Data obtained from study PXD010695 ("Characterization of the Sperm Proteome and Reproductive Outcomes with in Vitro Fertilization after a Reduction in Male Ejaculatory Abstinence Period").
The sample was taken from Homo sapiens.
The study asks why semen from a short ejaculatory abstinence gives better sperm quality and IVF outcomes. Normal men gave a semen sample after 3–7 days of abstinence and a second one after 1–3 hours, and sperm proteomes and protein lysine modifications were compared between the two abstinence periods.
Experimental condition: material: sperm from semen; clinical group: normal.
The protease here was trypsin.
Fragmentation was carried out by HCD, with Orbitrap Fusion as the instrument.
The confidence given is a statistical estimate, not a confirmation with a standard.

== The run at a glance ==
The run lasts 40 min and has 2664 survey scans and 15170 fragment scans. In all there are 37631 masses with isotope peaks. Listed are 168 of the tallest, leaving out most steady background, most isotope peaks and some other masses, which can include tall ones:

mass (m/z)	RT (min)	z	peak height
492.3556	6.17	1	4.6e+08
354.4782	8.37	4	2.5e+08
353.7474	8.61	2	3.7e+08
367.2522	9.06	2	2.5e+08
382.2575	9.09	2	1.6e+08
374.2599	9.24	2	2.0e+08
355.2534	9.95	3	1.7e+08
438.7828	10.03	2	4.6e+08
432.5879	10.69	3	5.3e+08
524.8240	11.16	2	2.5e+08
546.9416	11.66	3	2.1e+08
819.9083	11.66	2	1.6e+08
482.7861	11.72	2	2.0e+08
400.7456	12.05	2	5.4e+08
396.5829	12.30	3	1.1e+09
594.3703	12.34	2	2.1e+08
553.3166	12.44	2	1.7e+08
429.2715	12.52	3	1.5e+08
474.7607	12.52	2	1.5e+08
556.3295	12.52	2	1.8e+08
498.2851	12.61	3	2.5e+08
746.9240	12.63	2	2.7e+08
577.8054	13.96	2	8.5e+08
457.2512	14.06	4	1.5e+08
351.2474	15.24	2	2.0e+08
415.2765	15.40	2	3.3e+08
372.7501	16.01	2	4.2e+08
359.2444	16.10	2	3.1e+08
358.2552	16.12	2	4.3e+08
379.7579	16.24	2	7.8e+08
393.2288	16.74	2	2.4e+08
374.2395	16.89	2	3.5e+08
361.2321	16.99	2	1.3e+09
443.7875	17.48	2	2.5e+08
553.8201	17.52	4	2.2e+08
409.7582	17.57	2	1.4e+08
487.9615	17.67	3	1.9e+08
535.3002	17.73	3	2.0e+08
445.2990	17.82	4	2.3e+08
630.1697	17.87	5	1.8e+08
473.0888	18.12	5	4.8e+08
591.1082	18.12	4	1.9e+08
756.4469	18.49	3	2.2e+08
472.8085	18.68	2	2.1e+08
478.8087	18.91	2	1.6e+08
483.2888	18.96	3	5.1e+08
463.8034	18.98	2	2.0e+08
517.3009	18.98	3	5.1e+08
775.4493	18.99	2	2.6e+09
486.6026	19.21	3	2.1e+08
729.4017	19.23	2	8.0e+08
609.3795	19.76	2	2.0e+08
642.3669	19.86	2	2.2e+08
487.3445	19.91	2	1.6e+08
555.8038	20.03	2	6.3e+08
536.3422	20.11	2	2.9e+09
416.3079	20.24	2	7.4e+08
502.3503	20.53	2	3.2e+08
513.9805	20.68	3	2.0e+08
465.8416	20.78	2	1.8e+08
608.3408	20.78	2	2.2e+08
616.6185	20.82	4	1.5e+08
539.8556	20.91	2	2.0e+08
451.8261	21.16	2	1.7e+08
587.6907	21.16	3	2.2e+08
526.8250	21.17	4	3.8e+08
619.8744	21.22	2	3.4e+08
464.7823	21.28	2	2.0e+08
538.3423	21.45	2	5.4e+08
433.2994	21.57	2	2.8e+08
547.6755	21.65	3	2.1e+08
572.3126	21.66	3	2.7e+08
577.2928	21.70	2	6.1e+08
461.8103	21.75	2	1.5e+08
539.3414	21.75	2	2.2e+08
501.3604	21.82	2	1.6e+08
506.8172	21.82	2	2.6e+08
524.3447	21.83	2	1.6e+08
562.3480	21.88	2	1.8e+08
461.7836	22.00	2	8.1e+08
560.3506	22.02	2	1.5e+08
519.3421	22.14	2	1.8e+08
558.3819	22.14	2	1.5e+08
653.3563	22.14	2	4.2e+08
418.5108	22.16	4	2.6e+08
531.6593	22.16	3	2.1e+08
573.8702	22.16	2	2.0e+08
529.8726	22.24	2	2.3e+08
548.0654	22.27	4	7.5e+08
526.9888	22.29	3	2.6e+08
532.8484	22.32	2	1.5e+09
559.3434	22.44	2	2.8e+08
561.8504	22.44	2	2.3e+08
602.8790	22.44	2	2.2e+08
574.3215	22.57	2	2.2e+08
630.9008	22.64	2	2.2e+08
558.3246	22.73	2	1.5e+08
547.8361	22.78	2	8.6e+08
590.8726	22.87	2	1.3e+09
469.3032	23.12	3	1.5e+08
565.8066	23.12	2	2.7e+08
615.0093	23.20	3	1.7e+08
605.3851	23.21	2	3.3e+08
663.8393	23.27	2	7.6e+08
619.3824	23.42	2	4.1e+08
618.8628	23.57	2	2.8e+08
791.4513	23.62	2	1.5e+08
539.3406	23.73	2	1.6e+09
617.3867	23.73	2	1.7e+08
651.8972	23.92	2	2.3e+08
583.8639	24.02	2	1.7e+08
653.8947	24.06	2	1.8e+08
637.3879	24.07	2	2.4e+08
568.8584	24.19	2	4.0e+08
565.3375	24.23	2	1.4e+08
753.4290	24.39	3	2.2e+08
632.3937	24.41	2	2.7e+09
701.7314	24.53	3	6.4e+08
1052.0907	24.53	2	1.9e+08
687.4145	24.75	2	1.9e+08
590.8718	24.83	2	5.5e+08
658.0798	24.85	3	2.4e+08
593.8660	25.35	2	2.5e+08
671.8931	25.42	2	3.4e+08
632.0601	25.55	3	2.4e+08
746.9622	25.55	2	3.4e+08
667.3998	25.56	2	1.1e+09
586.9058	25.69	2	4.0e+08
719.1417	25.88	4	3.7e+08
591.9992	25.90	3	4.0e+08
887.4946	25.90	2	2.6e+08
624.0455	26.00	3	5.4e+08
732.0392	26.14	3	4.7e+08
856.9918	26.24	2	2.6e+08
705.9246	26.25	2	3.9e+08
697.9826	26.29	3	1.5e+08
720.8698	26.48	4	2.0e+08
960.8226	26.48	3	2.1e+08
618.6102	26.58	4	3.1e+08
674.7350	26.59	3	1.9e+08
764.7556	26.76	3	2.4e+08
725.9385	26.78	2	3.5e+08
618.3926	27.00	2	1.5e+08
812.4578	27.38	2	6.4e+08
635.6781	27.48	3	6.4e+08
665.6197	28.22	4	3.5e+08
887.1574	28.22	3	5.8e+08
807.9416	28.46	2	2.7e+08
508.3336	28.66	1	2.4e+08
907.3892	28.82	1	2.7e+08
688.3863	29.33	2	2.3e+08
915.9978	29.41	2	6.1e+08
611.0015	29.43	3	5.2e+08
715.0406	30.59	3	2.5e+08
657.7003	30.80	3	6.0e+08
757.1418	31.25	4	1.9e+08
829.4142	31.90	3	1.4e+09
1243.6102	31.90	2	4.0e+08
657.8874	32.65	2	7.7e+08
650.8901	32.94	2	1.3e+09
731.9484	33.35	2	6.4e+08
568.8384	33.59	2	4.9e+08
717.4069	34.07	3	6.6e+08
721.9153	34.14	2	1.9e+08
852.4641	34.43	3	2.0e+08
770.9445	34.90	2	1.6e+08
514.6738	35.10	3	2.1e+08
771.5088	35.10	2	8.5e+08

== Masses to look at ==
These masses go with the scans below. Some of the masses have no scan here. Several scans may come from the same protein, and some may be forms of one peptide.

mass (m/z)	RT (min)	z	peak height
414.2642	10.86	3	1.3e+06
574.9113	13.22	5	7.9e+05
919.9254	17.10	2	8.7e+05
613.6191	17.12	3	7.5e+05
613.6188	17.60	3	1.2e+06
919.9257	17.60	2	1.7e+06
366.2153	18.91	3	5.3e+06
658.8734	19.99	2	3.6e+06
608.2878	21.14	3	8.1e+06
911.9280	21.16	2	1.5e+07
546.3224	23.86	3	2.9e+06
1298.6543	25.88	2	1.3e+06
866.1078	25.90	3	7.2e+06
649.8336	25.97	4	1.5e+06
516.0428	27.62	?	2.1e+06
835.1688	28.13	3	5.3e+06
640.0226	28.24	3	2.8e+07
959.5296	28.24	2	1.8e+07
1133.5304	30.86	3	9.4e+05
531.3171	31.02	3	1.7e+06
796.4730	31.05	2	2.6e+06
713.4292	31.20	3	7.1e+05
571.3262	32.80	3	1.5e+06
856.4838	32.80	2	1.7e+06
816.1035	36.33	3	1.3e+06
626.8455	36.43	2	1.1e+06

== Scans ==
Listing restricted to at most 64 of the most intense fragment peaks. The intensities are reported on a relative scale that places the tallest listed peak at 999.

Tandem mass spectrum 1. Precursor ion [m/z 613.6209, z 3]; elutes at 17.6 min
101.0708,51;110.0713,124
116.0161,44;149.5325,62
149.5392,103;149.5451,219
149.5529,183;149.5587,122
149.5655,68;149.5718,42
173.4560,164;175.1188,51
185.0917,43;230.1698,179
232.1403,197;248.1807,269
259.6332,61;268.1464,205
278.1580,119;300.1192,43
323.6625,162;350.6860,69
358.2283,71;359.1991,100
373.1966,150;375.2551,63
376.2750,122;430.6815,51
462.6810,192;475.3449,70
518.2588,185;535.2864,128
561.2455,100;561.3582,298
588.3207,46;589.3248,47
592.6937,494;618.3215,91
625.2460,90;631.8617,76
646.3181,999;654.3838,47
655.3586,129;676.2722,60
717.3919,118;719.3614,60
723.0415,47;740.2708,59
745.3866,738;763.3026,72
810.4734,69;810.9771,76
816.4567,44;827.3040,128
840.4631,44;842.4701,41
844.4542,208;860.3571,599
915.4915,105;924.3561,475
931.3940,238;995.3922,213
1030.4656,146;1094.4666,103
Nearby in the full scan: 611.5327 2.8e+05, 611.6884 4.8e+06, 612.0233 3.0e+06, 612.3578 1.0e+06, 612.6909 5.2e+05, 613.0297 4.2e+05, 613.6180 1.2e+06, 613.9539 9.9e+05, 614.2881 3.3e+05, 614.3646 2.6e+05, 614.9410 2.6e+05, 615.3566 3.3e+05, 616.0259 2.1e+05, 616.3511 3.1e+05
Peak assignments: 646.3181 [b4]; 745.3866 [b5]; 860.3571 [y8-CH4SO]; 924.3561 [y8]; 931.3940 [y9-CH4SO]; 995.3922 [y9]; 844.4542 [b6]; 232.1403 [y2]; 462.6810 [y8 2+]; 518.2588 [b3]; 230.1698 [intact tag]; 1030.4656 [y10-CH4SO]; 827.3040 [y7]; 717.3919 [a5]; 915.4915 [b7]; 1094.4666 [y10]; 561.2455 [y5-CH4SO]; 618.3215 [a4]; 625.2460 [y5]; 763.3026 [y7-CH4SO]; 358.2283 [b2]; 676.2722 [y6-CH4SO]; 740.2708 [y6]; 175.1188 [y1]; 101.0708 [Q immonium]; 430.6815 [y8-CH4SO 2+]; 816.4567 [a6]; 300.1192 [internal-PSD]
Sequence: [TMT6plex]-AGC[Carbamidomethyl]QVVAPSDMM[Oxidation]DGR
Posterior probability: 0.60
Not ruled out: [TMT6plex]-AGC[Carbamidomethyl]QVVAPSDM[Oxidation]MDGR (0.35)
The doubt is over which residue is modified.
Protein: Delta-aminolevulinic acid dehydratase (ALAD, P13716)

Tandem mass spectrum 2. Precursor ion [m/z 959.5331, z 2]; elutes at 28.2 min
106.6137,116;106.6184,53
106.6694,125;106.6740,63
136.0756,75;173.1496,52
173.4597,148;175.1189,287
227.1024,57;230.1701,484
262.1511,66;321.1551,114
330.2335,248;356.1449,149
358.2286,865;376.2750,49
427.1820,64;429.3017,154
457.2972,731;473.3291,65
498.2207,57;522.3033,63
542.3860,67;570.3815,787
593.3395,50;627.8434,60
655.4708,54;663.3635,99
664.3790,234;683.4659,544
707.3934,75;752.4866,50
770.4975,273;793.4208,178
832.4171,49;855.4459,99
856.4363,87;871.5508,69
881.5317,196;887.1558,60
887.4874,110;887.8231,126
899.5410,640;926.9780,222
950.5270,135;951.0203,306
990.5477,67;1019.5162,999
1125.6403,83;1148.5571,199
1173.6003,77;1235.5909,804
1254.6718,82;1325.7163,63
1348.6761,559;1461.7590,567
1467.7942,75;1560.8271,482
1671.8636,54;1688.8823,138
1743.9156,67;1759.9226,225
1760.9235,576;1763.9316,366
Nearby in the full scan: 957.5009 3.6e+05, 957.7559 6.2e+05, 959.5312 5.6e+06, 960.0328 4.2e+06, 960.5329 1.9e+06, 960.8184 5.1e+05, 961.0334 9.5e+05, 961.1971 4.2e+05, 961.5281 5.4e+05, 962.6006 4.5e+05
Peak assignments: 1019.5162 [y9]; 358.2286 [b1]; 1235.5909 [y11]; 570.3815 [b3]; 457.2972 [b2]; 899.5410 [b6]; 1461.7590 [y13]; 1348.6761 [y12]; 683.4659 [b4]; 230.1701 [intact tag]; 1560.8271 [y14]; 951.0203 [p-NH3 2+]; 175.1189 [y1]; 770.4975 [b5]; 330.2335 [a1]; 664.3790 [y6]; 1148.5571 [y10]; 881.5317 [b6-H2O]; 793.4208 [y7]; 429.3017 [a2]; 356.1449 [internal-EPE]; 950.5270 [p-H2O 2+]; 321.1551 [y2-NH3]; 1125.6403 [b8]; 1254.6718 [b9]; 136.0756 [Y immonium]; 1467.7942 [b12]; 871.5508 [a6]; 542.3860 [a3]; 427.1820 [internal-PEEA]; 522.3033 [y4]; 1325.7163 [b10]; 227.1024 [internal-EP]; 498.2207 [internal-PEEAA]; 655.4708 [a4]; 752.4866 [b5-H2O]; 593.3395 [y5]
Sequence: [TMT6plex]-QVLLSEPEEAAALYR
Posterior probability: 0.99
Not ruled out: nothing close
Protein: Acylamino-acid-releasing enzyme (APEH, P13798)

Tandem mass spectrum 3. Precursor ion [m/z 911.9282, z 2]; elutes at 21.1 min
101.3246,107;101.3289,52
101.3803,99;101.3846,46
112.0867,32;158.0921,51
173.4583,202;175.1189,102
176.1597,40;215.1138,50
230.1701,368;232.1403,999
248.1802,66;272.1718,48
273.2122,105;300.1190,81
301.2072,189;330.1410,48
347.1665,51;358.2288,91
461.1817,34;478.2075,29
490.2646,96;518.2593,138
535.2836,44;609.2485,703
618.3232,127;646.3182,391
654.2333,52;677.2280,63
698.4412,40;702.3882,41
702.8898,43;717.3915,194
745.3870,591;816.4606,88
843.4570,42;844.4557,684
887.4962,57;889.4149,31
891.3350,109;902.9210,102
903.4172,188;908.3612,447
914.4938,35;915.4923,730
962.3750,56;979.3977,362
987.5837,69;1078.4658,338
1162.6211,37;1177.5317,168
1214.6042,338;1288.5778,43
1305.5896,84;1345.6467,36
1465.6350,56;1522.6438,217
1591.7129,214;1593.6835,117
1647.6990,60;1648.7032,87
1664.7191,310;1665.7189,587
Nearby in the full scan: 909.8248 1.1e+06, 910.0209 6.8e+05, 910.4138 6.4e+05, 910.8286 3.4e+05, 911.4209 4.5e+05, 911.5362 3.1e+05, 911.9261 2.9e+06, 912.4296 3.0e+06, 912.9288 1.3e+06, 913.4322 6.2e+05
Peak assignments: 232.1403 [y2]; 915.4923 [b7]; 609.2485 [y5]; 844.4557 [b6]; 745.3870 [b5]; 908.3612 [y8]; 646.3182 [b4]; 230.1701 [intact tag]; 979.3977 [y9]; 1214.6042 [b10]; 1078.4658 [y10]; 1522.6438 [y14]; 1591.7129 [b13]; 717.3915 [a5]; 301.2072 [b1]; 903.4172 [p-NH3 2+]; 1177.5317 [y11]; 518.2593 [b3]; 618.3232 [a4]; 891.3350 [y8-NH3]; 273.2122 [a1]; 175.1189 [y1]; 902.9210 [p-H2O 2+]; 490.2646 [a3]; 358.2288 [b2]; 816.4606 [a6]; 1305.5896 [y12]; 300.1190 [internal-PSD]; 677.2280 [internal-PSDMMD]; 887.4962 [a7]; 962.3750 [y9-NH3]; 1465.6350 [y13]; 347.1665 [y3]; 158.0921 [y1-NH3]; 215.1138 [y2-NH3]; 330.1410 [y3-NH3]; 1288.5778 [y12-NH3]; 1345.6467 [b11]; 461.1817 [y4-NH3]; 112.0867 [R-NH3 immonium]; 478.2075 [y4]
Sequence: [TMT6plex]-AGC[Carbamidomethyl]QVVAPSDMMDGR
Posterior probability: 0.99
Not ruled out: nothing close
Protein: Delta-aminolevulinic acid dehydratase (ALAD, P13716)

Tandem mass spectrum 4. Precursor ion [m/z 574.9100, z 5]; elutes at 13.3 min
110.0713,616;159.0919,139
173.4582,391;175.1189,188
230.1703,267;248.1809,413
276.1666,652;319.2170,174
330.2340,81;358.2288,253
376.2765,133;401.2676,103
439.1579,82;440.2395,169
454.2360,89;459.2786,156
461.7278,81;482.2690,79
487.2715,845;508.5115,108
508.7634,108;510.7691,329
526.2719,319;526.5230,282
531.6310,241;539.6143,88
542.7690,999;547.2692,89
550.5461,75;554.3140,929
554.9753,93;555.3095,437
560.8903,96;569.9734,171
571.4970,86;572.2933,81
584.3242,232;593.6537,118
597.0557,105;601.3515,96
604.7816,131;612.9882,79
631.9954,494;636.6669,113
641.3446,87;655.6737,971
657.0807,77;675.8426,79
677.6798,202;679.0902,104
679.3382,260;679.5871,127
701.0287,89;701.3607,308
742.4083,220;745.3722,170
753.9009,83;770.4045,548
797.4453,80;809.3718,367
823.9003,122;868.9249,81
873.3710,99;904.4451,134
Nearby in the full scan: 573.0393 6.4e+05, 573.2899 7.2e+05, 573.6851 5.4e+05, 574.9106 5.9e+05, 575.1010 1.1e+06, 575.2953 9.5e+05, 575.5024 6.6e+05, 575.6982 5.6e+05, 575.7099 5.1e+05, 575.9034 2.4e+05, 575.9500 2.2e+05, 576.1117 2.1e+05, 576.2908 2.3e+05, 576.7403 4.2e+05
Peak assignments: nothing assigned
Sequence: none found

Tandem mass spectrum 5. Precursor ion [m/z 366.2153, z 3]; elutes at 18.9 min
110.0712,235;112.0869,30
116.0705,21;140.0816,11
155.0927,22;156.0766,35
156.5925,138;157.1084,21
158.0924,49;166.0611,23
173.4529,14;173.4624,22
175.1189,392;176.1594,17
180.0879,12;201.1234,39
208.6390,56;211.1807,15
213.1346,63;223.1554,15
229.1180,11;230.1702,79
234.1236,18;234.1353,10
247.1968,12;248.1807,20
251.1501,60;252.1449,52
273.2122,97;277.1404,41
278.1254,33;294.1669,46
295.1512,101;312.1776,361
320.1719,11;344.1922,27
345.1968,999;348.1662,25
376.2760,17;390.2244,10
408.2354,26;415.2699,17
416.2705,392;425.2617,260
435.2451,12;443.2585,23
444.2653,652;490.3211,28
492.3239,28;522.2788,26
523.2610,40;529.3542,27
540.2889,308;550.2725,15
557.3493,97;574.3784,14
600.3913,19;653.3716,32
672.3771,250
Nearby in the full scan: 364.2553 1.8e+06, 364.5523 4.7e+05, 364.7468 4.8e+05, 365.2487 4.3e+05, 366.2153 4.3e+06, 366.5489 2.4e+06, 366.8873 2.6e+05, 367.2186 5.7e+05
Peak assignments: 345.1968 [b1]; 444.2653 [b2]; 175.1189 [y1]; 416.2705 [a2]; 312.1776 [y2]; 540.2889 [y4]; 425.2617 [y3]; 672.3771 [b4]; 110.0712 [H immonium]; 156.5925 [y2 2+]; 295.1512 [y2-NH3]; 557.3493 [b3]; 230.1702 [intact tag]; 213.1346 [y3 2+]; 251.1501 [internal-LH]; 158.0924 [y1-NH3]; 294.1669 [y2-H2O]; 523.2610 [y4-NH3]; 201.1234 [internal-LD-CO]; 653.3716 [y5]; 112.0869 [R-NH3 immonium]; 529.3542 [a3]; 522.2788 [y4-H2O]; 408.2354 [y3-NH3]; 157.1084 [y1-H2O]; 223.1554 [internal-LH-CO]; 229.1180 [internal-LD]
Sequence: [TMT6plex]-DVLDLHR
Posterior probability: 0.99
Not ruled out: nothing close
Protein: Glutathione S-transferase Mu 1 (GSTM1, P09488) (or a close relative)

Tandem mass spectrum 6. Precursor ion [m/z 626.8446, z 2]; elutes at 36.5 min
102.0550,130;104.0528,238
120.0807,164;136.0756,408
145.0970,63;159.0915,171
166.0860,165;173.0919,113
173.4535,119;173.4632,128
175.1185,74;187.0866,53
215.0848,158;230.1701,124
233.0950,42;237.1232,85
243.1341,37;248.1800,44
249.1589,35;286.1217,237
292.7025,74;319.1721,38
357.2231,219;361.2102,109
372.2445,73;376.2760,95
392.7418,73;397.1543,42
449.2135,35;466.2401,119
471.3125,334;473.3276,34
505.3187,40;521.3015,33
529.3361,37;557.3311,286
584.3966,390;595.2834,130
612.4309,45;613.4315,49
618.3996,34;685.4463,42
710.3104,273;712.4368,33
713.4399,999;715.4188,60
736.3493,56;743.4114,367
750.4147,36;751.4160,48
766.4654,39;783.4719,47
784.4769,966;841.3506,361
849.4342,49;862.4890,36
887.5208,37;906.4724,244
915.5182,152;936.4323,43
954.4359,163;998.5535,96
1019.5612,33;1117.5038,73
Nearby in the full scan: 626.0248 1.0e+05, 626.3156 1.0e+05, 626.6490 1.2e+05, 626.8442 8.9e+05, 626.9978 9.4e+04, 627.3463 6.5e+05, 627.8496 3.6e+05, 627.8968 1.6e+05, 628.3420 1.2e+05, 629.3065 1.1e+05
Peak assignments: 713.4399 [b5]; 784.4769 [b6]; 584.3966 [b4]; 471.3125 [b3]; 104.0528 [M immonium]; 166.0860 [y1]; 120.0807 [F immonium]; 215.0848 [internal-MT-H2O]; 915.5182 [b7]; 102.0550 [E immonium]; 230.1701 [intact tag]; 173.0919 [internal-TA]; 998.5535 [b8-H2O]; 237.1232 [y2]; 372.2445 [b2]; 145.0970 [internal-TA-CO]; 233.0950 [internal-MT]; 685.4463 [a5]; 766.4654 [b6-H2O]; 887.5208 [a7]; 243.1341 [internal-LE]
Sequence: [TMT6plex]-AAVLEAMTAF
Posterior probability: 0.99
Not ruled out: nothing close
Protein: Delta-aminolevulinic acid dehydratase (ALAD, P13716)

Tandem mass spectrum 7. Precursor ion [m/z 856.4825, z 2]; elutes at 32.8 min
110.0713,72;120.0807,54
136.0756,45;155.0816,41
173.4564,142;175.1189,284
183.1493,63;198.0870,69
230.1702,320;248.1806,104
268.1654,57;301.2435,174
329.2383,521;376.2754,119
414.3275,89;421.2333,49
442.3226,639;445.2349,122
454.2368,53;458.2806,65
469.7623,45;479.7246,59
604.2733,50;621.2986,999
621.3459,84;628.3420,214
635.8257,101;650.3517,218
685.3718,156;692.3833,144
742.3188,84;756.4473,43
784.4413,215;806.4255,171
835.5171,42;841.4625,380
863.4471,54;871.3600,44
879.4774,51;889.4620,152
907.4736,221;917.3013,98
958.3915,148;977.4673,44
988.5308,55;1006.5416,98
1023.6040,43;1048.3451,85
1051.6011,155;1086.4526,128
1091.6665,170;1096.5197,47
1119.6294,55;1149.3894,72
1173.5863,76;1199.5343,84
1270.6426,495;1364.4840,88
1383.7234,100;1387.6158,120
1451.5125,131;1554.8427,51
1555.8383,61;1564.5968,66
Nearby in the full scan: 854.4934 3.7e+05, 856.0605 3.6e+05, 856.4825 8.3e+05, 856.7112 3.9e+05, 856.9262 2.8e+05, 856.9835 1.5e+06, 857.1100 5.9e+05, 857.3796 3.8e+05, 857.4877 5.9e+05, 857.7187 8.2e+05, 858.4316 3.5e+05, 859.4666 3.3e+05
Peak assignments: 621.2986 [y5]; 442.3226 [b2]; 329.2383 [b1]; 1270.6426 [y12]; 230.1702 [intact tag]; 175.1189 [y1]; 301.2435 [a1]; 1091.6665 [b9]; 635.8257 [y12 2+]; 1383.7234 [y13]; 414.3275 [a2]; 1173.5863 [y11]; 120.0807 [F immonium]; 604.2733 [y5-NH3]; 977.4673 [y9]
Sequence: [TMT6plex]-VIPPVLGADPFSDR
Posterior probability: 0.90
Not ruled out: nothing close
Protein: Coiled-coil domain-containing protein 63 (CCDC63, Q8NA47)

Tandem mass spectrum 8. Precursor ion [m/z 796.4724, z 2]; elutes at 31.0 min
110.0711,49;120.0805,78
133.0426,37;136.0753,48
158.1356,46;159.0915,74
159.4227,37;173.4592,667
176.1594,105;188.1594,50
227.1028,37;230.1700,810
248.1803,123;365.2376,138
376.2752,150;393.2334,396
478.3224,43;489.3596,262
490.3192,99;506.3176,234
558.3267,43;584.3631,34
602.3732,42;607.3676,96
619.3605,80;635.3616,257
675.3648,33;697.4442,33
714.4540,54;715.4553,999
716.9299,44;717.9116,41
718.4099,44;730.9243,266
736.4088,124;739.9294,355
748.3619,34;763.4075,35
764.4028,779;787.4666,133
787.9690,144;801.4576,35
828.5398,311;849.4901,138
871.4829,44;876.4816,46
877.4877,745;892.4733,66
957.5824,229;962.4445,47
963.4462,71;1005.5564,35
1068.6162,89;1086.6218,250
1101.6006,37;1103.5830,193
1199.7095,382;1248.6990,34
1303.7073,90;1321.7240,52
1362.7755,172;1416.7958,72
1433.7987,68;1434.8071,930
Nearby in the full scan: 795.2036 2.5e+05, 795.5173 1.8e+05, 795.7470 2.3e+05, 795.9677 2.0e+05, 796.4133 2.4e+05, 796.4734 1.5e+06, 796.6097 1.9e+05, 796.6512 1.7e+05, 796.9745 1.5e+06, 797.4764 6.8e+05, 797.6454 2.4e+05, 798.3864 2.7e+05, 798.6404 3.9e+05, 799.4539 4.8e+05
Peak assignments: 715.4553 [y4]; 230.1700 [intact tag]; 764.4028 [b4]; 877.4877 [b5]; 393.2334 [b1]; 1199.7095 [y8]; 828.5398 [y5]; 730.9243 [b8 2+]; 489.3596 [y2]; 635.3616 [b3]; 1086.6218 [y7]; 506.3176 [b2]; 957.5824 [y6]; 1103.5830 [b7]; 787.9690 [p-H2O 2+ 13C]; 365.2376 [a1]; 849.4901 [a5]; 787.4666 [p-H2O 2+]; 736.4088 [a4]; 607.3676 [a3]; 1068.6162 [y7-H2O]; 136.0753 [Y immonium]; 478.3224 [a2]; 227.1028 [internal-PE]; 584.3631 [internal-PEK[TMT6plex]]; 697.4442 [y4-H2O]
Sequence: [TMT6plex]-YLEELPEK[TMT6plex]L
Posterior probability: 0.99
Not ruled out: nothing close
Protein: Glutathione S-transferase Mu 1 (GSTM1, P09488) (or a close relative)

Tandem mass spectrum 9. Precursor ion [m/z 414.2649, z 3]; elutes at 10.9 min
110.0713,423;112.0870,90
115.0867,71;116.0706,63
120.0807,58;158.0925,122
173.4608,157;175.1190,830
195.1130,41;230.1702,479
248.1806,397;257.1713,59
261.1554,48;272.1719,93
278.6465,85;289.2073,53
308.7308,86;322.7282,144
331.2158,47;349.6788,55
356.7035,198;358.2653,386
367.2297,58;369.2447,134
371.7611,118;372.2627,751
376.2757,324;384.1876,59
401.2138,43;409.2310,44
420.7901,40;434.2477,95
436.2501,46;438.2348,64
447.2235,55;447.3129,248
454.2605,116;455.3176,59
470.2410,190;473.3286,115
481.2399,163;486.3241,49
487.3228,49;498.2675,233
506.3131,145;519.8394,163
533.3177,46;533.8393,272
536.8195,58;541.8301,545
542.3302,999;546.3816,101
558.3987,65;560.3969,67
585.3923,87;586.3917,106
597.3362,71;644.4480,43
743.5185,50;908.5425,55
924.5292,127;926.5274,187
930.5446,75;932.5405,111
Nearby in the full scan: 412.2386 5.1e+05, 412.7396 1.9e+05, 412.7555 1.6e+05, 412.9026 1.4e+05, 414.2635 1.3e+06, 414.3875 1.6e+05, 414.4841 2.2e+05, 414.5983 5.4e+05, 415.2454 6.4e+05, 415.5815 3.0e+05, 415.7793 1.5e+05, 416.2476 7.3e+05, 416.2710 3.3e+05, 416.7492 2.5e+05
Peak assignments: 175.1190 [y1]; 372.2627 [b3 2+]; 230.1702 [intact tag]; 533.8393 [b6 2+]; 498.2675 [y4]; 481.2399 [y4-NH3]; 322.7282 [b2 2+]; 158.0925 [y1-NH3]; 112.0870 [R-NH3 immonium]; 597.3362 [y5]; 384.1876 [y3-NH3]; 743.5185 [b3]; 644.4480 [b2]; 401.2138 [y3]; 420.7901 [b4 2+]
Sequence: [TMT6plex]-GK[TMT6plex]VPPER
Posterior probability: 0.95
Not ruled out: nothing close
Protein: Rab5 GDP/GTP exchange factor (RABGEF1, Q9UJ41)

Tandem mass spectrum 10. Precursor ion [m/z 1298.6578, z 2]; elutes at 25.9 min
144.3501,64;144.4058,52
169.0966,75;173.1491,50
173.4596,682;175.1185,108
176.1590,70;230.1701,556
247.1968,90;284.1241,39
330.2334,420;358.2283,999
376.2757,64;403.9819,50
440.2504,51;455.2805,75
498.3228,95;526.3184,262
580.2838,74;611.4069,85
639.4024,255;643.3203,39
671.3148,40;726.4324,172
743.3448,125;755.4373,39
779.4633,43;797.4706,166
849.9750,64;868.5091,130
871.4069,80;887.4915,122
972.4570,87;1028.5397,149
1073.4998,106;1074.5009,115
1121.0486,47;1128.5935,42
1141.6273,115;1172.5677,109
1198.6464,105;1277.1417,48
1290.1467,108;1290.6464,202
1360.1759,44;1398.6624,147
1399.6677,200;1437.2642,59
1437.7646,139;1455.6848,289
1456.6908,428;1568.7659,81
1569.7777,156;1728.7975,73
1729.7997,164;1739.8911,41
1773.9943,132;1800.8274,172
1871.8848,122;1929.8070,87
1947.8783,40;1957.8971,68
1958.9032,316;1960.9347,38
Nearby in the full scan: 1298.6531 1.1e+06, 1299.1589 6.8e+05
Peak assignments: 358.2283 [b1]; 230.1701 [intact tag]; 1456.6908 [y13 13C]; 330.2334 [a1]; 1455.6848 [y13]; 526.3184 [b3]; 639.4024 [b4]; 1290.6464 [p-NH3 2+ 13C]; 1399.6677 [y12 13C]; 726.4324 [b5]; 797.4706 [b6]; 1028.5397 [b8]; 1398.6624 [y12]; 868.5091 [b7]; 743.3448 [y6]; 1141.6273 [b9]; 1074.5009 [y9 13C]; 1172.5677 [y10]; 175.1185 [y1]; 1290.1467 [p-NH3 2+]; 1073.4998 [y9]; 1198.6464 [b10]; 498.3228 [a3]; 972.4570 [y8]; 611.4069 [a4]; 1568.7659 [y14]; 871.4069 [y7]; 169.0966 [internal-PA]; 455.2805 [b2]; 580.2838 [y5]; 1728.7975 [y15]; 1957.8971 [y18]; 440.2504 [internal-PALSA]; 779.4633 [b6-H2O]; 284.1241 [internal-GPE]
Sequence: [TMT6plex]-QPALSAAC[Carbamidomethyl]LGPEVTTQYGGQYR
Posterior probability: 0.99
Not ruled out: nothing close
Protein: Acylamino-acid-releasing enzyme (APEH, P13798)

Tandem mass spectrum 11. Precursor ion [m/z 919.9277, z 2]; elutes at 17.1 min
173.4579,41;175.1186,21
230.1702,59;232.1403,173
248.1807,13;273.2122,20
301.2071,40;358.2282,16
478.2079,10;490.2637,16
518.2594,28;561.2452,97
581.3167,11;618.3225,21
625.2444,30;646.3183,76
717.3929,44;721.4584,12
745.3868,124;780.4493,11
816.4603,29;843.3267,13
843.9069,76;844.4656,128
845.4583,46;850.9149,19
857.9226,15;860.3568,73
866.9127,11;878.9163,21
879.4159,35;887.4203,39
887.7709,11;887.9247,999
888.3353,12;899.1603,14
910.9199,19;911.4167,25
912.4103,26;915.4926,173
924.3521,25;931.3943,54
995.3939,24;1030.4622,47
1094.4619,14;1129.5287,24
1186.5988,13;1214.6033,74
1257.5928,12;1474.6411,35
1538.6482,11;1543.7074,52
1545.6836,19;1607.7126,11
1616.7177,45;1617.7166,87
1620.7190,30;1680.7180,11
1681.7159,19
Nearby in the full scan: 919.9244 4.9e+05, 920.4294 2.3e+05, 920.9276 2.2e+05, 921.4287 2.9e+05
Compared with scan 3, this peptide measures about 16.00 Da heavier. Shared peaks include that scan's b3, b4, b5, b7, b10, y1, y2 and y4. Moved by the same mass: that scan's b13 to 1607.7126, y5 to 625.2444, y8 to 924.3521, y9 to 995.3939, y10 to 1094.4619.
Peak assignments: 887.9247 [p-CH4SO 2+]; 915.4926 [b7]; 232.1403 [y2]; 745.3868 [b5]; 561.2452 [y5-CH4SO]; 646.3183 [b4]; 1214.6033 [b10]; 860.3568 [y8-CH4SO]; 230.1702 [intact tag]; 931.3943 [y9-CH4SO]; 1543.7074 [b13-CH4SO]; 1030.4622 [y10-CH4SO]; 717.3929 [a5]; 301.2071 [b1]; 1474.6411 [y14-CH4SO]; 625.2444 [y5]; 518.2594 [b3]; 911.4167 [p-NH3 2+]; 924.3521 [y8]; 995.3939 [y9]; 1129.5287 [y11-CH4SO]; 618.3225 [a4]; 175.1186 [y1]; 273.2122 [a1]; 910.9199 [p-H2O 2+]; 358.2282 [b2]; 490.2637 [a3]; 1094.4619 [y10]; 1257.5928 [y12-CH4SO]; 1538.6482 [y14]; 1607.7126 [b13]; 478.2079 [y4]
Sequence: [TMT6plex]-AGC[Carbamidomethyl]QVVAPSDM[Oxidation]MDGR
Posterior probability: 0.95
Not ruled out: [TMT6plex]-AGC[Carbamidomethyl]QVVAPSDMM[Oxidation]DGR (0.05)
The doubt is over which residue is modified.
Protein: Delta-aminolevulinic acid dehydratase (ALAD, P13716)

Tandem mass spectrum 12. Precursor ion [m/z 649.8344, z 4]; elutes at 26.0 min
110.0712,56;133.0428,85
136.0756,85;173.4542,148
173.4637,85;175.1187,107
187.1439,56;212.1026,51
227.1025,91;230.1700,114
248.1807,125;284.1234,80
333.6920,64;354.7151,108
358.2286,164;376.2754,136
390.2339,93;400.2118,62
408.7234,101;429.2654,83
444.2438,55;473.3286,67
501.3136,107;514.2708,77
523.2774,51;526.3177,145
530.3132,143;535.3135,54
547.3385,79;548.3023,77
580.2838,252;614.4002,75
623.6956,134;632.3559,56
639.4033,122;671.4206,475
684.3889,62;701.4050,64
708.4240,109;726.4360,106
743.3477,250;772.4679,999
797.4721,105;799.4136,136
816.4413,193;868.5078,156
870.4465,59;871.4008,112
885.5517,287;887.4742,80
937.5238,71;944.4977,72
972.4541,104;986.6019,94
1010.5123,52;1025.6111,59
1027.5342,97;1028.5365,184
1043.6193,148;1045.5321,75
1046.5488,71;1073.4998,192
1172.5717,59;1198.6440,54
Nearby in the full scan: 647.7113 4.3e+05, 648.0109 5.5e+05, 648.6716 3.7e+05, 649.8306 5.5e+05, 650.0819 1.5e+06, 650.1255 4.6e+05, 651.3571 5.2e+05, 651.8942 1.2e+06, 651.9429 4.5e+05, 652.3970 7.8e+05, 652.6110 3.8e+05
The same neutral mass as scan 10, at another charge and at about the same time. Shared peaks include scan 10's b10, y1, y5, y6, y7, y8, y9 and y10.
Peak assignments: 580.2838 [y5]; 743.3477 [y6]; 1073.4998 [y9]; 1028.5365 [b8]; 358.2286 [b1]; 868.5078 [b7]; 526.3177 [b3]; 639.4033 [b4]; 230.1700 [intact tag]; 871.4008 [y7]; 708.4240 [b5-H2O]; 175.1187 [y1]; 726.4360 [b5]; 797.4721 [b6]; 972.4541 [y8]; 133.0428 [C(cam) immonium]; 136.0756 [Y immonium]; 284.1234 [internal-GPE]; 1172.5717 [y10]; 1198.6440 [b10]
Sequence: [TMT6plex]-QPALSAAC[Carbamidomethyl]LGPEVTTQYGGQYR
Posterior probability: 0.99
Not ruled out: nothing close
Protein: Acylamino-acid-releasing enzyme (APEH, P13798)

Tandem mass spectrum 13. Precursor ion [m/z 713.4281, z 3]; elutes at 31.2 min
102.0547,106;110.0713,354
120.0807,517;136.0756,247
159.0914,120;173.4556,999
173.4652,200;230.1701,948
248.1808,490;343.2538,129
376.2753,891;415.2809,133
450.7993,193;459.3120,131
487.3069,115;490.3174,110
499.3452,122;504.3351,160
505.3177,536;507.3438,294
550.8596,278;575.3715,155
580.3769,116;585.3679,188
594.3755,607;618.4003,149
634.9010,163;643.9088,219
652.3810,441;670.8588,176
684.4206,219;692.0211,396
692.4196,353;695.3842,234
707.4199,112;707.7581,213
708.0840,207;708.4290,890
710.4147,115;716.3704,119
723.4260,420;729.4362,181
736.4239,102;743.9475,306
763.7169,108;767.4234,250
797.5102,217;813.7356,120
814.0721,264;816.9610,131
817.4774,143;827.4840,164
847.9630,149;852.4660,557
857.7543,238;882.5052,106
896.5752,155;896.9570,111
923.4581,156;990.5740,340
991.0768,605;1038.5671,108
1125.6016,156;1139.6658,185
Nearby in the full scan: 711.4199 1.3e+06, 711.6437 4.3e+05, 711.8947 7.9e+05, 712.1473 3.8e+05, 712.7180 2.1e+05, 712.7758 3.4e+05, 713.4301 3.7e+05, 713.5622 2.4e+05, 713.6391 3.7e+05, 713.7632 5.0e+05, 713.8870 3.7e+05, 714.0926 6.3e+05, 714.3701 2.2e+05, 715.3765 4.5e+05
Peak assignments: 230.1701 [intact tag]; 376.2753 [y1]; 708.4290 [b9 2+]; 594.3755 [b7 2+]; 852.4660 [y5]; 505.3177 [y2]; 120.0807 [F immonium]; 652.3810 [y3]; 723.4260 [y4]; 743.9475 [b10 2+]; 507.3438 [b5 2+]; 550.8596 [b6 2+]; 643.9088 [b8 2+]; 707.7581 [p-NH3 3+]; 450.7993 [b4 2+]; 585.3679 [b7-H2O 2+]; 634.9010 [b8-H2O 2+]; 1125.6016 [y8]; 817.4774 [b11 2+]; 415.2809 [b3 2+]; 343.2538 [b1]; 487.3069 [y2-H2O]; 707.4199 [p-H2O 3+]; 1038.5671 [y7]; 102.0547 [E immonium]
Sequence: [TMT6plex]-LK[TMT6plex]EALSSVEAFEK[TMT6plex]
Posterior probability: 0.99
Not ruled out: nothing close
Protein: Trafficking protein particle complex subunit 10 (TRAPPC10, P48553)

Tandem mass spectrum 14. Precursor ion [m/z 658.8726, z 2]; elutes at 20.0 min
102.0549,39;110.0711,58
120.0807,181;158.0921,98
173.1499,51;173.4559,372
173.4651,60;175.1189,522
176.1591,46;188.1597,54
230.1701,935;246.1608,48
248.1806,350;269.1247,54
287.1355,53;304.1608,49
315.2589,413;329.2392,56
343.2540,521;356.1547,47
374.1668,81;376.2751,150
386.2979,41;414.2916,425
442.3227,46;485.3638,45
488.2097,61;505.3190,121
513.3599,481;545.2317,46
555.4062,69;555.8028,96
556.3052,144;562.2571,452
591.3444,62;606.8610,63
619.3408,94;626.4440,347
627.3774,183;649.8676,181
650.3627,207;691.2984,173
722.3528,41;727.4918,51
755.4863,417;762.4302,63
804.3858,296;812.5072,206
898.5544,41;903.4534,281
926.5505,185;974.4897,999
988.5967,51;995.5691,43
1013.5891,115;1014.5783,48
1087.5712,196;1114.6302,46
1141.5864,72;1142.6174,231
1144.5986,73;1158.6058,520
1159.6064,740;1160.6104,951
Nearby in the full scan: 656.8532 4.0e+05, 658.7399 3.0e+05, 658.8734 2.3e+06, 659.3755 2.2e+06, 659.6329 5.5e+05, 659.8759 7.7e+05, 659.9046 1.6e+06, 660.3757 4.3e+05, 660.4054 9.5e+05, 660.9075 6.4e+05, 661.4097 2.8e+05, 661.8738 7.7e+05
Peak assignments: 974.4897 [y9]; 230.1701 [intact tag]; 175.1189 [y1]; 343.2540 [b1]; 513.3599 [b3]; 562.2571 [y5]; 414.2916 [b2]; 755.4863 [b5]; 315.2589 [a1]; 626.4440 [b4]; 804.3858 [y7]; 903.4534 [y8]; 1142.6174 [b9]; 650.3627 [p-NH3 2+]; 812.5072 [b6]; 926.5505 [b7]; 649.8676 [p-H2O 2+]; 691.2984 [y6]; 1013.5891 [b8]; 158.0921 [y1-NH3]; 374.1668 [y3-NH3]; 488.2097 [y4-NH3]; 287.1355 [y2-NH3]; 727.4918 [a5]; 304.1608 [y2]; 1114.6302 [a9]; 545.2317 [y5-NH3]; 485.3638 [a3]; 995.5691 [b8-H2O]; 386.2979 [a2]; 898.5544 [a7]; 102.0549 [E immonium]
Sequence: [TMT6plex]-IAVIEGNSER
Posterior probability: 0.99
Not ruled out: nothing close
Protein: Testis-expressed protein 11 (TEX11, Q8IYF3)

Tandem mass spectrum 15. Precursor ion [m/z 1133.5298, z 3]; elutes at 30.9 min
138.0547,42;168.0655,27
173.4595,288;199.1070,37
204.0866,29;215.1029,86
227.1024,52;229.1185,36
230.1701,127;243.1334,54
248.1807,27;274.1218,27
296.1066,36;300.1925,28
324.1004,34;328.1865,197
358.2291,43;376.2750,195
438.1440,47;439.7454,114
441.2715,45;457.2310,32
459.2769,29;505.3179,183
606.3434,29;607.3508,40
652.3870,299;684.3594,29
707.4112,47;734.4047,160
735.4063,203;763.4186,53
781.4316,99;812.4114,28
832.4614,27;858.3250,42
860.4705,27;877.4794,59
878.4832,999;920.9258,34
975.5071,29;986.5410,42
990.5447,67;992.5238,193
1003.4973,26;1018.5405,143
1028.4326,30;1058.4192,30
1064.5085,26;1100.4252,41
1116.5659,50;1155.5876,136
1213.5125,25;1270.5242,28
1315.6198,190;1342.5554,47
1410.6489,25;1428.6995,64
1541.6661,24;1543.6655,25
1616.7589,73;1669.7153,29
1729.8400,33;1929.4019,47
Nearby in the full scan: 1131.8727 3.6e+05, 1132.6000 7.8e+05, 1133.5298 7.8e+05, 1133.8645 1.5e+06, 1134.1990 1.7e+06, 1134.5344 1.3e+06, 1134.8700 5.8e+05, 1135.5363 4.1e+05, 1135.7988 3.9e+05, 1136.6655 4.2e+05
Peak assignments: 878.4832 [y5]; 652.3870 [y3]; 328.1865 [b3]; 376.2750 [y1]; 992.5238 [y6]; 1315.6198 [y8]; 505.3179 [y2]; 1155.5876 [y7]; 230.1701 [intact tag]; 439.7454 [y5 2+]; 781.4316 [y4]; 215.1029 [b2]; 1616.7589 [y11]; 1428.6995 [y9]; 243.1334 [internal-LE]; 763.4186 [y4-H2O]; 227.1024 [internal-PE]; 438.1440 [internal-C[Carbamidomethyl]YN]; 441.2715 [b4]; 199.1070 [internal-PE-CO]; 296.1066 [internal-C[Carbamidomethyl]Y-CO]; 229.1185 [internal-DI]; 324.1004 [internal-C[Carbamidomethyl]Y]; 1729.8400 [y12]; 975.5071 [y6-NH3]; 1669.7153 [b14]; 684.3594 [b6]; 300.1925 [a3]; 812.4114 [b7]; 274.1218 [internal-IC[Carbamidomethyl]]; 860.4705 [y5-H2O]; 1410.6489 [b12]; 1541.6661 [b13]
Sequence: VDILENQTMDNHMQLGMIC[Carbamidomethyl]YNPEFEK[TMT6plex]
Posterior probability: 0.99
Not ruled out: nothing close
Protein: Glutathione S-transferase Mu 1 (GSTM1, P09488)

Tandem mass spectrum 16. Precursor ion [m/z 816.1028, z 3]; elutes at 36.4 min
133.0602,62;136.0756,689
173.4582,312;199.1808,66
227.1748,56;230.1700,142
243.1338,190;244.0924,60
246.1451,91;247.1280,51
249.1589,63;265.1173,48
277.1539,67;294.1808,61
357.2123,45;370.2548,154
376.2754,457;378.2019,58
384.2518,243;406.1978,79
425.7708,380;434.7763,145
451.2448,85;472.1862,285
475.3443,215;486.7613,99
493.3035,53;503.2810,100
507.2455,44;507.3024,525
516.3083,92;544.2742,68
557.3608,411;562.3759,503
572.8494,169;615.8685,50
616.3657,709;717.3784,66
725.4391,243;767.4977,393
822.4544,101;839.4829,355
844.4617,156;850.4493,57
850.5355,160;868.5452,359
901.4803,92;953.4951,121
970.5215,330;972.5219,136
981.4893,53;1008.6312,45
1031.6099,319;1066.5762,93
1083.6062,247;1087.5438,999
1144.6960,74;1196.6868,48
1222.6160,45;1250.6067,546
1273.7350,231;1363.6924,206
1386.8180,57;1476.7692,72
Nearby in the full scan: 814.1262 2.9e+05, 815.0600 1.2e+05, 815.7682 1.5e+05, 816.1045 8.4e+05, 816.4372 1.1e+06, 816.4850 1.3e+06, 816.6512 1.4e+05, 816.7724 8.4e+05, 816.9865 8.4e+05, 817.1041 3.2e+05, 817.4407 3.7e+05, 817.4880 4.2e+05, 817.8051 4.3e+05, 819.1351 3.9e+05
Peak assignments: 1087.5438 [b8]; 616.3657 [b3]; 136.0756 [Y immonium]; 1250.6067 [b9]; 562.3759 [y3]; 376.2754 [y1]; 839.4829 [y5]; 970.5215 [y6]; 472.1862 [internal-PMGAD]; 1083.6062 [y7]; 725.4391 [y4]; 475.3443 [y2]; 1363.6924 [b10]; 844.4617 [b5]; 230.1700 [intact tag]; 972.5219 [b7]; 953.4951 [y6-NH3]; 822.4544 [y5-NH3]; 503.2810 [b2]; 1066.5762 [y7-NH3]; 901.4803 [b6]; 1476.7692 [b11]; 277.1539 [internal-YI]; 199.1808 [internal-II-CO]; 249.1589 [internal-YI-CO]; 244.0924 [internal-GAD]; 227.1748 [internal-II]; 1196.6868 [y8]; 1222.6160 [a9]
Sequence: [TMT6plex]-SWLPMGADYIIMNYSVK[TMT6plex]
Posterior probability: 0.99
Not ruled out: nothing close
Protein: START domain-containing protein 10 (STARD10, Q9Y365)

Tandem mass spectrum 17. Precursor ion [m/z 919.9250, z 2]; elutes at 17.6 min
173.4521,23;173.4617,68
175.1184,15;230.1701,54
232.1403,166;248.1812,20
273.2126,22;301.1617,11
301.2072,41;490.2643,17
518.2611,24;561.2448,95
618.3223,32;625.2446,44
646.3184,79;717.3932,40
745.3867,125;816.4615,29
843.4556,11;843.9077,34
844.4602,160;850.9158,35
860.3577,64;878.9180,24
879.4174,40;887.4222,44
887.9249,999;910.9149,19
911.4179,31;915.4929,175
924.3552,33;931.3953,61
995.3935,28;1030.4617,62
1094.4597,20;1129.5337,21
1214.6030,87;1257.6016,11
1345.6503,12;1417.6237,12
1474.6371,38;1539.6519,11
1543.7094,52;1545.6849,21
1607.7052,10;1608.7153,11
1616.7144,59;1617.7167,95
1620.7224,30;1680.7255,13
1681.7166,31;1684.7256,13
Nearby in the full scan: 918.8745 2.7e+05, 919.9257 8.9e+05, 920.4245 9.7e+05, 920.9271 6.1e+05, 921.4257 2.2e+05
Same precursor as scan 11. A modification may sit on another residue here, which would move the fragments between the two sites. The peaks in common include that scan's b10, b13, y1, y2, y5, y8, y9 and y10.
Peak assignments: 887.9249 [p-CH4SO 2+]; 915.4929 [b7]; 232.1403 [y2]; 844.4602 [b6]; 745.3867 [b5]; 561.2448 [y5-CH4SO]; 1214.6030 [b10]; 646.3184 [b4]; 860.3577 [y8-CH4SO]; 1030.4617 [y10-CH4SO]; 931.3953 [y9-CH4SO]; 230.1701 [intact tag]; 1543.7094 [b13-CH4SO]; 625.2446 [y5]; 301.2072 [b1]; 717.3932 [a5]; 1474.6371 [y14-CH4SO]; 924.3552 [y8]; 618.3223 [a4]; 911.4179 [p-NH3 2+]; 816.4615 [a6]; 995.3935 [y9]; 518.2611 [b3]; 273.2126 [a1]; 1129.5337 [y11-CH4SO]; 1094.4597 [y10]; 910.9149 [p-H2O 2+]; 490.2643 [a3]; 175.1184 [y1]; 1417.6237 [y13-CH4SO]; 1345.6503 [b11]; 1608.7153 [b13 13C]; 1607.7052 [b13]
Sequence: [TMT6plex]-AGC[Carbamidomethyl]QVVAPSDMM[Oxidation]DGR
Posterior probability: 0.85
Not ruled out: [TMT6plex]-AGC[Carbamidomethyl]QVVAPSDM[Oxidation]MDGR (0.10)
The doubt is over which residue is modified.
Protein: Delta-aminolevulinic acid dehydratase (ALAD, P13716)

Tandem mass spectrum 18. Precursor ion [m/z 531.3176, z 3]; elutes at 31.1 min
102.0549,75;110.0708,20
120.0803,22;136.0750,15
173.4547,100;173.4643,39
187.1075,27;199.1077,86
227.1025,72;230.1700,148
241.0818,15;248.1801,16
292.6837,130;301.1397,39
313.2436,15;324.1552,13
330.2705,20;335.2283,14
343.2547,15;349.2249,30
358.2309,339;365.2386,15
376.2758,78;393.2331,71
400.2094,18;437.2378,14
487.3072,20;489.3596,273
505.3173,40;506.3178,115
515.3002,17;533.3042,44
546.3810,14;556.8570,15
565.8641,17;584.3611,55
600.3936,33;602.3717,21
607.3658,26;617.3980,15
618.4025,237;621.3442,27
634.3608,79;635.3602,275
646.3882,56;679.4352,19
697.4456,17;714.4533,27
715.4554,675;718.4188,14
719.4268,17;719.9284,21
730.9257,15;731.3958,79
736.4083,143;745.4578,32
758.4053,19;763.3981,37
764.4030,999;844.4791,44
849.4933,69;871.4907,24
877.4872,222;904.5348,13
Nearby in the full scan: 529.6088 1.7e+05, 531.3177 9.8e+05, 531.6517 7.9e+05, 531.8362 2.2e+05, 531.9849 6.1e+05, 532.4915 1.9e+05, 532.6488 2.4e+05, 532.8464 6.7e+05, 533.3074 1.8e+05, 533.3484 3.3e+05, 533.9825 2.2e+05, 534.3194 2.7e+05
The same neutral mass as scan 8, in a different charge state and at about the same time. Recurring here: scan 8's b1, b2, b3, b4, b5, b8 2+, y2 and y4.
Peak assignments: 764.4030 [b4]; 715.4554 [y4]; 358.2309 [y4 2+]; 635.3602 [b3]; 489.3596 [y2]; 618.4025 [y3]; 877.4872 [b5]; 230.1700 [intact tag]; 736.4083 [a4]; 506.3178 [b2]; 199.1077 [internal-PE-CO]; 102.0549 [E immonium]; 227.1025 [internal-PE]; 393.2331 [b1]; 849.4933 [a5]; 584.3611 [internal-PEK[TMT6plex]]; 600.3936 [y3-H2O]; 349.2249 [y4-H2O 2+]; 607.3658 [a3]; 487.3072 [internal-EK[TMT6plex]]; 697.4456 [y4-H2O]; 365.2386 [a1]; 136.0750 [Y immonium]; 730.9257 [b8 2+]
Sequence: [TMT6plex]-YLEELPEK[TMT6plex]L
Posterior probability: 0.99
Not ruled out: nothing close
Protein: Glutathione S-transferase Mu 1 (GSTM1, P09488) (or a close relative)

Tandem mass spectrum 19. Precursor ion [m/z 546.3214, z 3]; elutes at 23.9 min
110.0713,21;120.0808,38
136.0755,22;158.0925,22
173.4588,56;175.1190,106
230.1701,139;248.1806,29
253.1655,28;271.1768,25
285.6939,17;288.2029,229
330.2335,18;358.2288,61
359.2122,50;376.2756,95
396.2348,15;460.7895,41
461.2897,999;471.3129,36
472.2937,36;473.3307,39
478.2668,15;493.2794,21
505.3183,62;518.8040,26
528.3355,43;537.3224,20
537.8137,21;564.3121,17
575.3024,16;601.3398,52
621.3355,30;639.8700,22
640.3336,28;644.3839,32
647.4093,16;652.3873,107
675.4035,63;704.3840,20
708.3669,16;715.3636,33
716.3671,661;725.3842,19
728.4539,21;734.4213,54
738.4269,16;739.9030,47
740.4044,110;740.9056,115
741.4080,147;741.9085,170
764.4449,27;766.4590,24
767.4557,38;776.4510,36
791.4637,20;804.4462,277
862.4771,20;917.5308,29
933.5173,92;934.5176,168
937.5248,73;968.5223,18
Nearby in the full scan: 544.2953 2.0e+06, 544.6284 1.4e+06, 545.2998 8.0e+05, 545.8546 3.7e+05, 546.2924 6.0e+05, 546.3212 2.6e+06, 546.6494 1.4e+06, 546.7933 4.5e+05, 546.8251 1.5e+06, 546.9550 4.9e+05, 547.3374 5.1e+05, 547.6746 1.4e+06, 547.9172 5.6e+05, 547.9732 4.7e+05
Peak assignments: 461.2897 [y5 2+]; 716.3671 [b4]; 230.1701 [intact tag]; 652.3873 [y3]; 376.2756 [y1]; 505.3183 [y2]; 601.3398 [b3]; 359.2122 [b1]; 120.0808 [F immonium]; 472.2937 [b2]; 253.1655 [y2 2+]; 518.8040 [y6 2+]; 639.8700 [y8 2+]; 493.2794 [b6 2+]; 791.4637 [y4-NH3]; 968.5223 [b6-NH3]; 396.2348 [y4-NH3 2+]
Sequence: [TMT6plex]-EIEDLRFEK[TMT6plex]
Posterior probability: 0.90
Not ruled out: nothing close
Protein: Coiled-coil domain-containing protein 63 (CCDC63, Q8NA47)

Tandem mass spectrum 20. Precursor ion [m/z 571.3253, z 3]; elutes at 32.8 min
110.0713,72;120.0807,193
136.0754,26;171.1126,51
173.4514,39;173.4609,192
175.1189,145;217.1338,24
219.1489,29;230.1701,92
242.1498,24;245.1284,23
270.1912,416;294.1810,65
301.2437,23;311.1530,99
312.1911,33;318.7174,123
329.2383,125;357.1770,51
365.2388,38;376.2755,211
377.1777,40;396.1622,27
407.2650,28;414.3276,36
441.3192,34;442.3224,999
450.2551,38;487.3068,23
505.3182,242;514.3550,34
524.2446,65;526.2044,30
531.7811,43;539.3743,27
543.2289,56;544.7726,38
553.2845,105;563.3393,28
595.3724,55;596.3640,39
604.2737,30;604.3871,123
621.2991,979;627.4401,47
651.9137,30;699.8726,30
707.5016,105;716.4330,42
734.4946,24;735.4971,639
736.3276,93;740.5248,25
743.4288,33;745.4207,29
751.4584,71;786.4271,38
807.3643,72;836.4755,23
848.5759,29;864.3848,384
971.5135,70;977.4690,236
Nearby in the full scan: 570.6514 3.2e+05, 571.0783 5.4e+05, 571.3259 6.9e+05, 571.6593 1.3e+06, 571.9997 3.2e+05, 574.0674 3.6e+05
The same neutral mass as scan 7, at another charge and at about the same time. Recurring here: that scan's b1, b2, y1, y5 and y9.
Peak assignments: 442.3224 [b2]; 621.2991 [y5]; 735.4971 [b5]; 864.3848 [y8]; 977.4690 [y9]; 120.0807 [F immonium]; 175.1189 [y1]; 329.2383 [b1]; 707.5016 [a5]; 311.1530 [y5 2+]; 736.3276 [y6]; 230.1701 [intact tag]; 807.3643 [y7]; 524.2446 [y4]; 294.1810 [internal-PPV]; 171.1126 [internal-LG]; 357.1770 [internal-LGAD]; 377.1777 [y3]; 414.3276 [a2]; 604.2737 [y5-NH3]; 848.5759 [b6]; 407.2650 [internal-IPPV]; 539.3743 [b3]; 217.1338 [internal-PF-CO]; 242.1498 [internal-LGA]; 245.1284 [internal-PF]; 301.2437 [a1]
Sequence: [TMT6plex]-VIPPVLGADPFSDR
Posterior probability: 0.99
Not ruled out: nothing close
Protein: Coiled-coil domain-containing protein 63 (CCDC63, Q8NA47)

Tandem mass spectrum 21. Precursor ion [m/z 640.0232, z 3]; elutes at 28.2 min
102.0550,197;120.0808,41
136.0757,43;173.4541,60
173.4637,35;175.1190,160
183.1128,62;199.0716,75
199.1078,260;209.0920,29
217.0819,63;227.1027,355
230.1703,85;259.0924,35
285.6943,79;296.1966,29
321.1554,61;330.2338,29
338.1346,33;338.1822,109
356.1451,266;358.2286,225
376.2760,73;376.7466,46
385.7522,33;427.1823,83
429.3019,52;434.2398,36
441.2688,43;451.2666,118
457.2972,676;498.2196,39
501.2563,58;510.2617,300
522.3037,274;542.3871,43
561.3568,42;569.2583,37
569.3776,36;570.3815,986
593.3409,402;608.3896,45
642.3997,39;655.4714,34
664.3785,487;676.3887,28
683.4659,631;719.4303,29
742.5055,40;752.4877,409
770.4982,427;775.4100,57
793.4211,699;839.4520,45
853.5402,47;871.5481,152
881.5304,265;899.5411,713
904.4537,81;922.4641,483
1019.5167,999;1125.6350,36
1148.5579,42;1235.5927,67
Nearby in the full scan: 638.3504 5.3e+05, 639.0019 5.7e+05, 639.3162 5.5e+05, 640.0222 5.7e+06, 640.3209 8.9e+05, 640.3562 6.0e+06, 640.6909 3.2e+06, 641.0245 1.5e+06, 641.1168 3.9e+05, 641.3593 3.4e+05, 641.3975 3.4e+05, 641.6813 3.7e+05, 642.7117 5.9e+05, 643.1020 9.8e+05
Same neutral mass as scan 2, in a different charge state and at about the same time. Recurring here: that scan's y1, y4, y5, y6, y7, y9, y10 and y11.
Peak assignments: 1019.5167 [y9]; 570.3815 [b3]; 899.5411 [b6]; 793.4211 [y7]; 457.2972 [b2]; 683.4659 [b4]; 664.3785 [y6]; 922.4641 [y8]; 770.4982 [b5]; 752.4877 [b5-H2O]; 593.3409 [y5]; 227.1027 [internal-EP]; 510.2617 [y9 2+]; 522.3037 [y4]; 356.1451 [internal-EPE]; 881.5304 [b6-H2O]; 199.1078 [internal-EP-CO]; 358.2286 [b1]; 102.0550 [E immonium]; 175.1190 [y1]; 871.5481 [a6]; 451.2666 [y3]; 338.1822 [y2]; 230.1703 [intact tag]; 427.1823 [internal-PEEA]; 904.4537 [y8-H2O]; 199.0716 [internal-SE-H2O]; 1235.5927 [y11]; 217.0819 [internal-SE]; 321.1554 [y2-NH3]; 501.2563 [y9-H2O 2+]; 775.4100 [y7-H2O]; 429.3019 [a2]; 542.3871 [a3]; 136.0757 [Y immonium]; 1148.5579 [y10]; 742.5055 [a5]; 498.2196 [internal-PEEAA]; 569.2583 [internal-PEEAAA]; 1125.6350 [b8]; 434.2398 [y3-NH3]; 259.0924 [internal-EE]; 655.4714 [a4]; 338.1346 [internal-EPE-H2O]; 330.2338 [a1]; 209.0920 [internal-EP-H2O]
Sequence: [TMT6plex]-QVLLSEPEEAAALYR
Posterior probability: 0.99
Not ruled out: nothing close
Protein: Acylamino-acid-releasing enzyme (APEH, P13798)

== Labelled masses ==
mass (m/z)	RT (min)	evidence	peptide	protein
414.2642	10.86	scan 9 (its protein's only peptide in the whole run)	[TMT6plex]-GK[TMT6plex]VPPER	RABGEF1 (rests on one peptide)
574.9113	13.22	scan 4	unknown	-
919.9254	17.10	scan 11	[TMT6plex]-AGC[Carbamidomethyl]QVVAPSDM[Oxidation]MDGR (site uncertain)	ALAD
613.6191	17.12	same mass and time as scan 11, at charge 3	[TMT6plex]-AGC[Carbamidomethyl]QVVAPSDM[Oxidation]MDGR (site uncertain)	ALAD
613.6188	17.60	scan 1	[TMT6plex]-AGC[Carbamidomethyl]QVVAPSDMM[Oxidation]DGR (site uncertain)	ALAD
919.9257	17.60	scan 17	[TMT6plex]-AGC[Carbamidomethyl]QVVAPSDMM[Oxidation]DGR (site uncertain)	ALAD
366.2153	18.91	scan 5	[TMT6plex]-DVLDLHR	GSTM1 (or a close relative)
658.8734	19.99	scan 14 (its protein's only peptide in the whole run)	[TMT6plex]-IAVIEGNSER	TEX11 (rests on one peptide)
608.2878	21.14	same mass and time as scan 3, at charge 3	[TMT6plex]-AGC[Carbamidomethyl]QVVAPSDMMDGR	ALAD
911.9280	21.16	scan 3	[TMT6plex]-AGC[Carbamidomethyl]QVVAPSDMMDGR	ALAD
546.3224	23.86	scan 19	[TMT6plex]-EIEDLRFEK[TMT6plex]	CCDC63
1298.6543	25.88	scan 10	[TMT6plex]-QPALSAAC[Carbamidomethyl]LGPEVTTQYGGQYR	APEH
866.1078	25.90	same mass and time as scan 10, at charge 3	[TMT6plex]-QPALSAAC[Carbamidomethyl]LGPEVTTQYGGQYR	APEH
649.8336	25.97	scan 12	[TMT6plex]-QPALSAAC[Carbamidomethyl]LGPEVTTQYGGQYR	APEH
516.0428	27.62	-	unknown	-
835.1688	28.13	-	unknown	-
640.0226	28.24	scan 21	[TMT6plex]-QVLLSEPEEAAALYR	APEH
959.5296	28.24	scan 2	[TMT6plex]-QVLLSEPEEAAALYR	APEH
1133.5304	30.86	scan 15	VDILENQTMDNHMQLGMIC[Carbamidomethyl]YNPEFEK[TMT6plex]	GSTM1
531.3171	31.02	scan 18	[TMT6plex]-YLEELPEK[TMT6plex]L	GSTM1 (or a close relative)
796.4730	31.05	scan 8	[TMT6plex]-YLEELPEK[TMT6plex]L	GSTM1 (or a close relative)
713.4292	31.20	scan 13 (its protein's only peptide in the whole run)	[TMT6plex]-LK[TMT6plex]EALSSVEAFEK[TMT6plex]	TRAPPC10 (rests on one peptide)
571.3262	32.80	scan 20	[TMT6plex]-VIPPVLGADPFSDR	CCDC63
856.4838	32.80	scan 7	[TMT6plex]-VIPPVLGADPFSDR	CCDC63
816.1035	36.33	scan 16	[TMT6plex]-SWLPMGADYIIMNYSVK[TMT6plex]	STARD10
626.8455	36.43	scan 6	[TMT6plex]-AAVLEAMTAF	ALAD

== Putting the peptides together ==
- Scans 1, 3, 6, 11 and 17: 2 peptides of Delta-aminolevulinic acid dehydratase (ALAD, P13716). These scans cover residues 160-174 and 298-307 of its 330 residues.
- Scans 2, 10, 12 and 21: 2 peptides of Acylamino-acid-releasing enzyme (APEH, P13798). These scans cover residues 4-18 and 23-44 of its 732 residues.
- Scans 5, 8, 15 and 18: 3 peptides of Glutathione S-transferase Mu 1 (GSTM1, P09488). These scans cover residues 97-122, 127-135 and 162-168 of its 218 residues. 2 of the peptides could also come from a close relative.
- Scans 7, 19 and 20: 2 peptides of Coiled-coil domain-containing protein 63 (CCDC63, Q8NA47). These scans cover residues 181-189 and 499-512 of its 563 residues.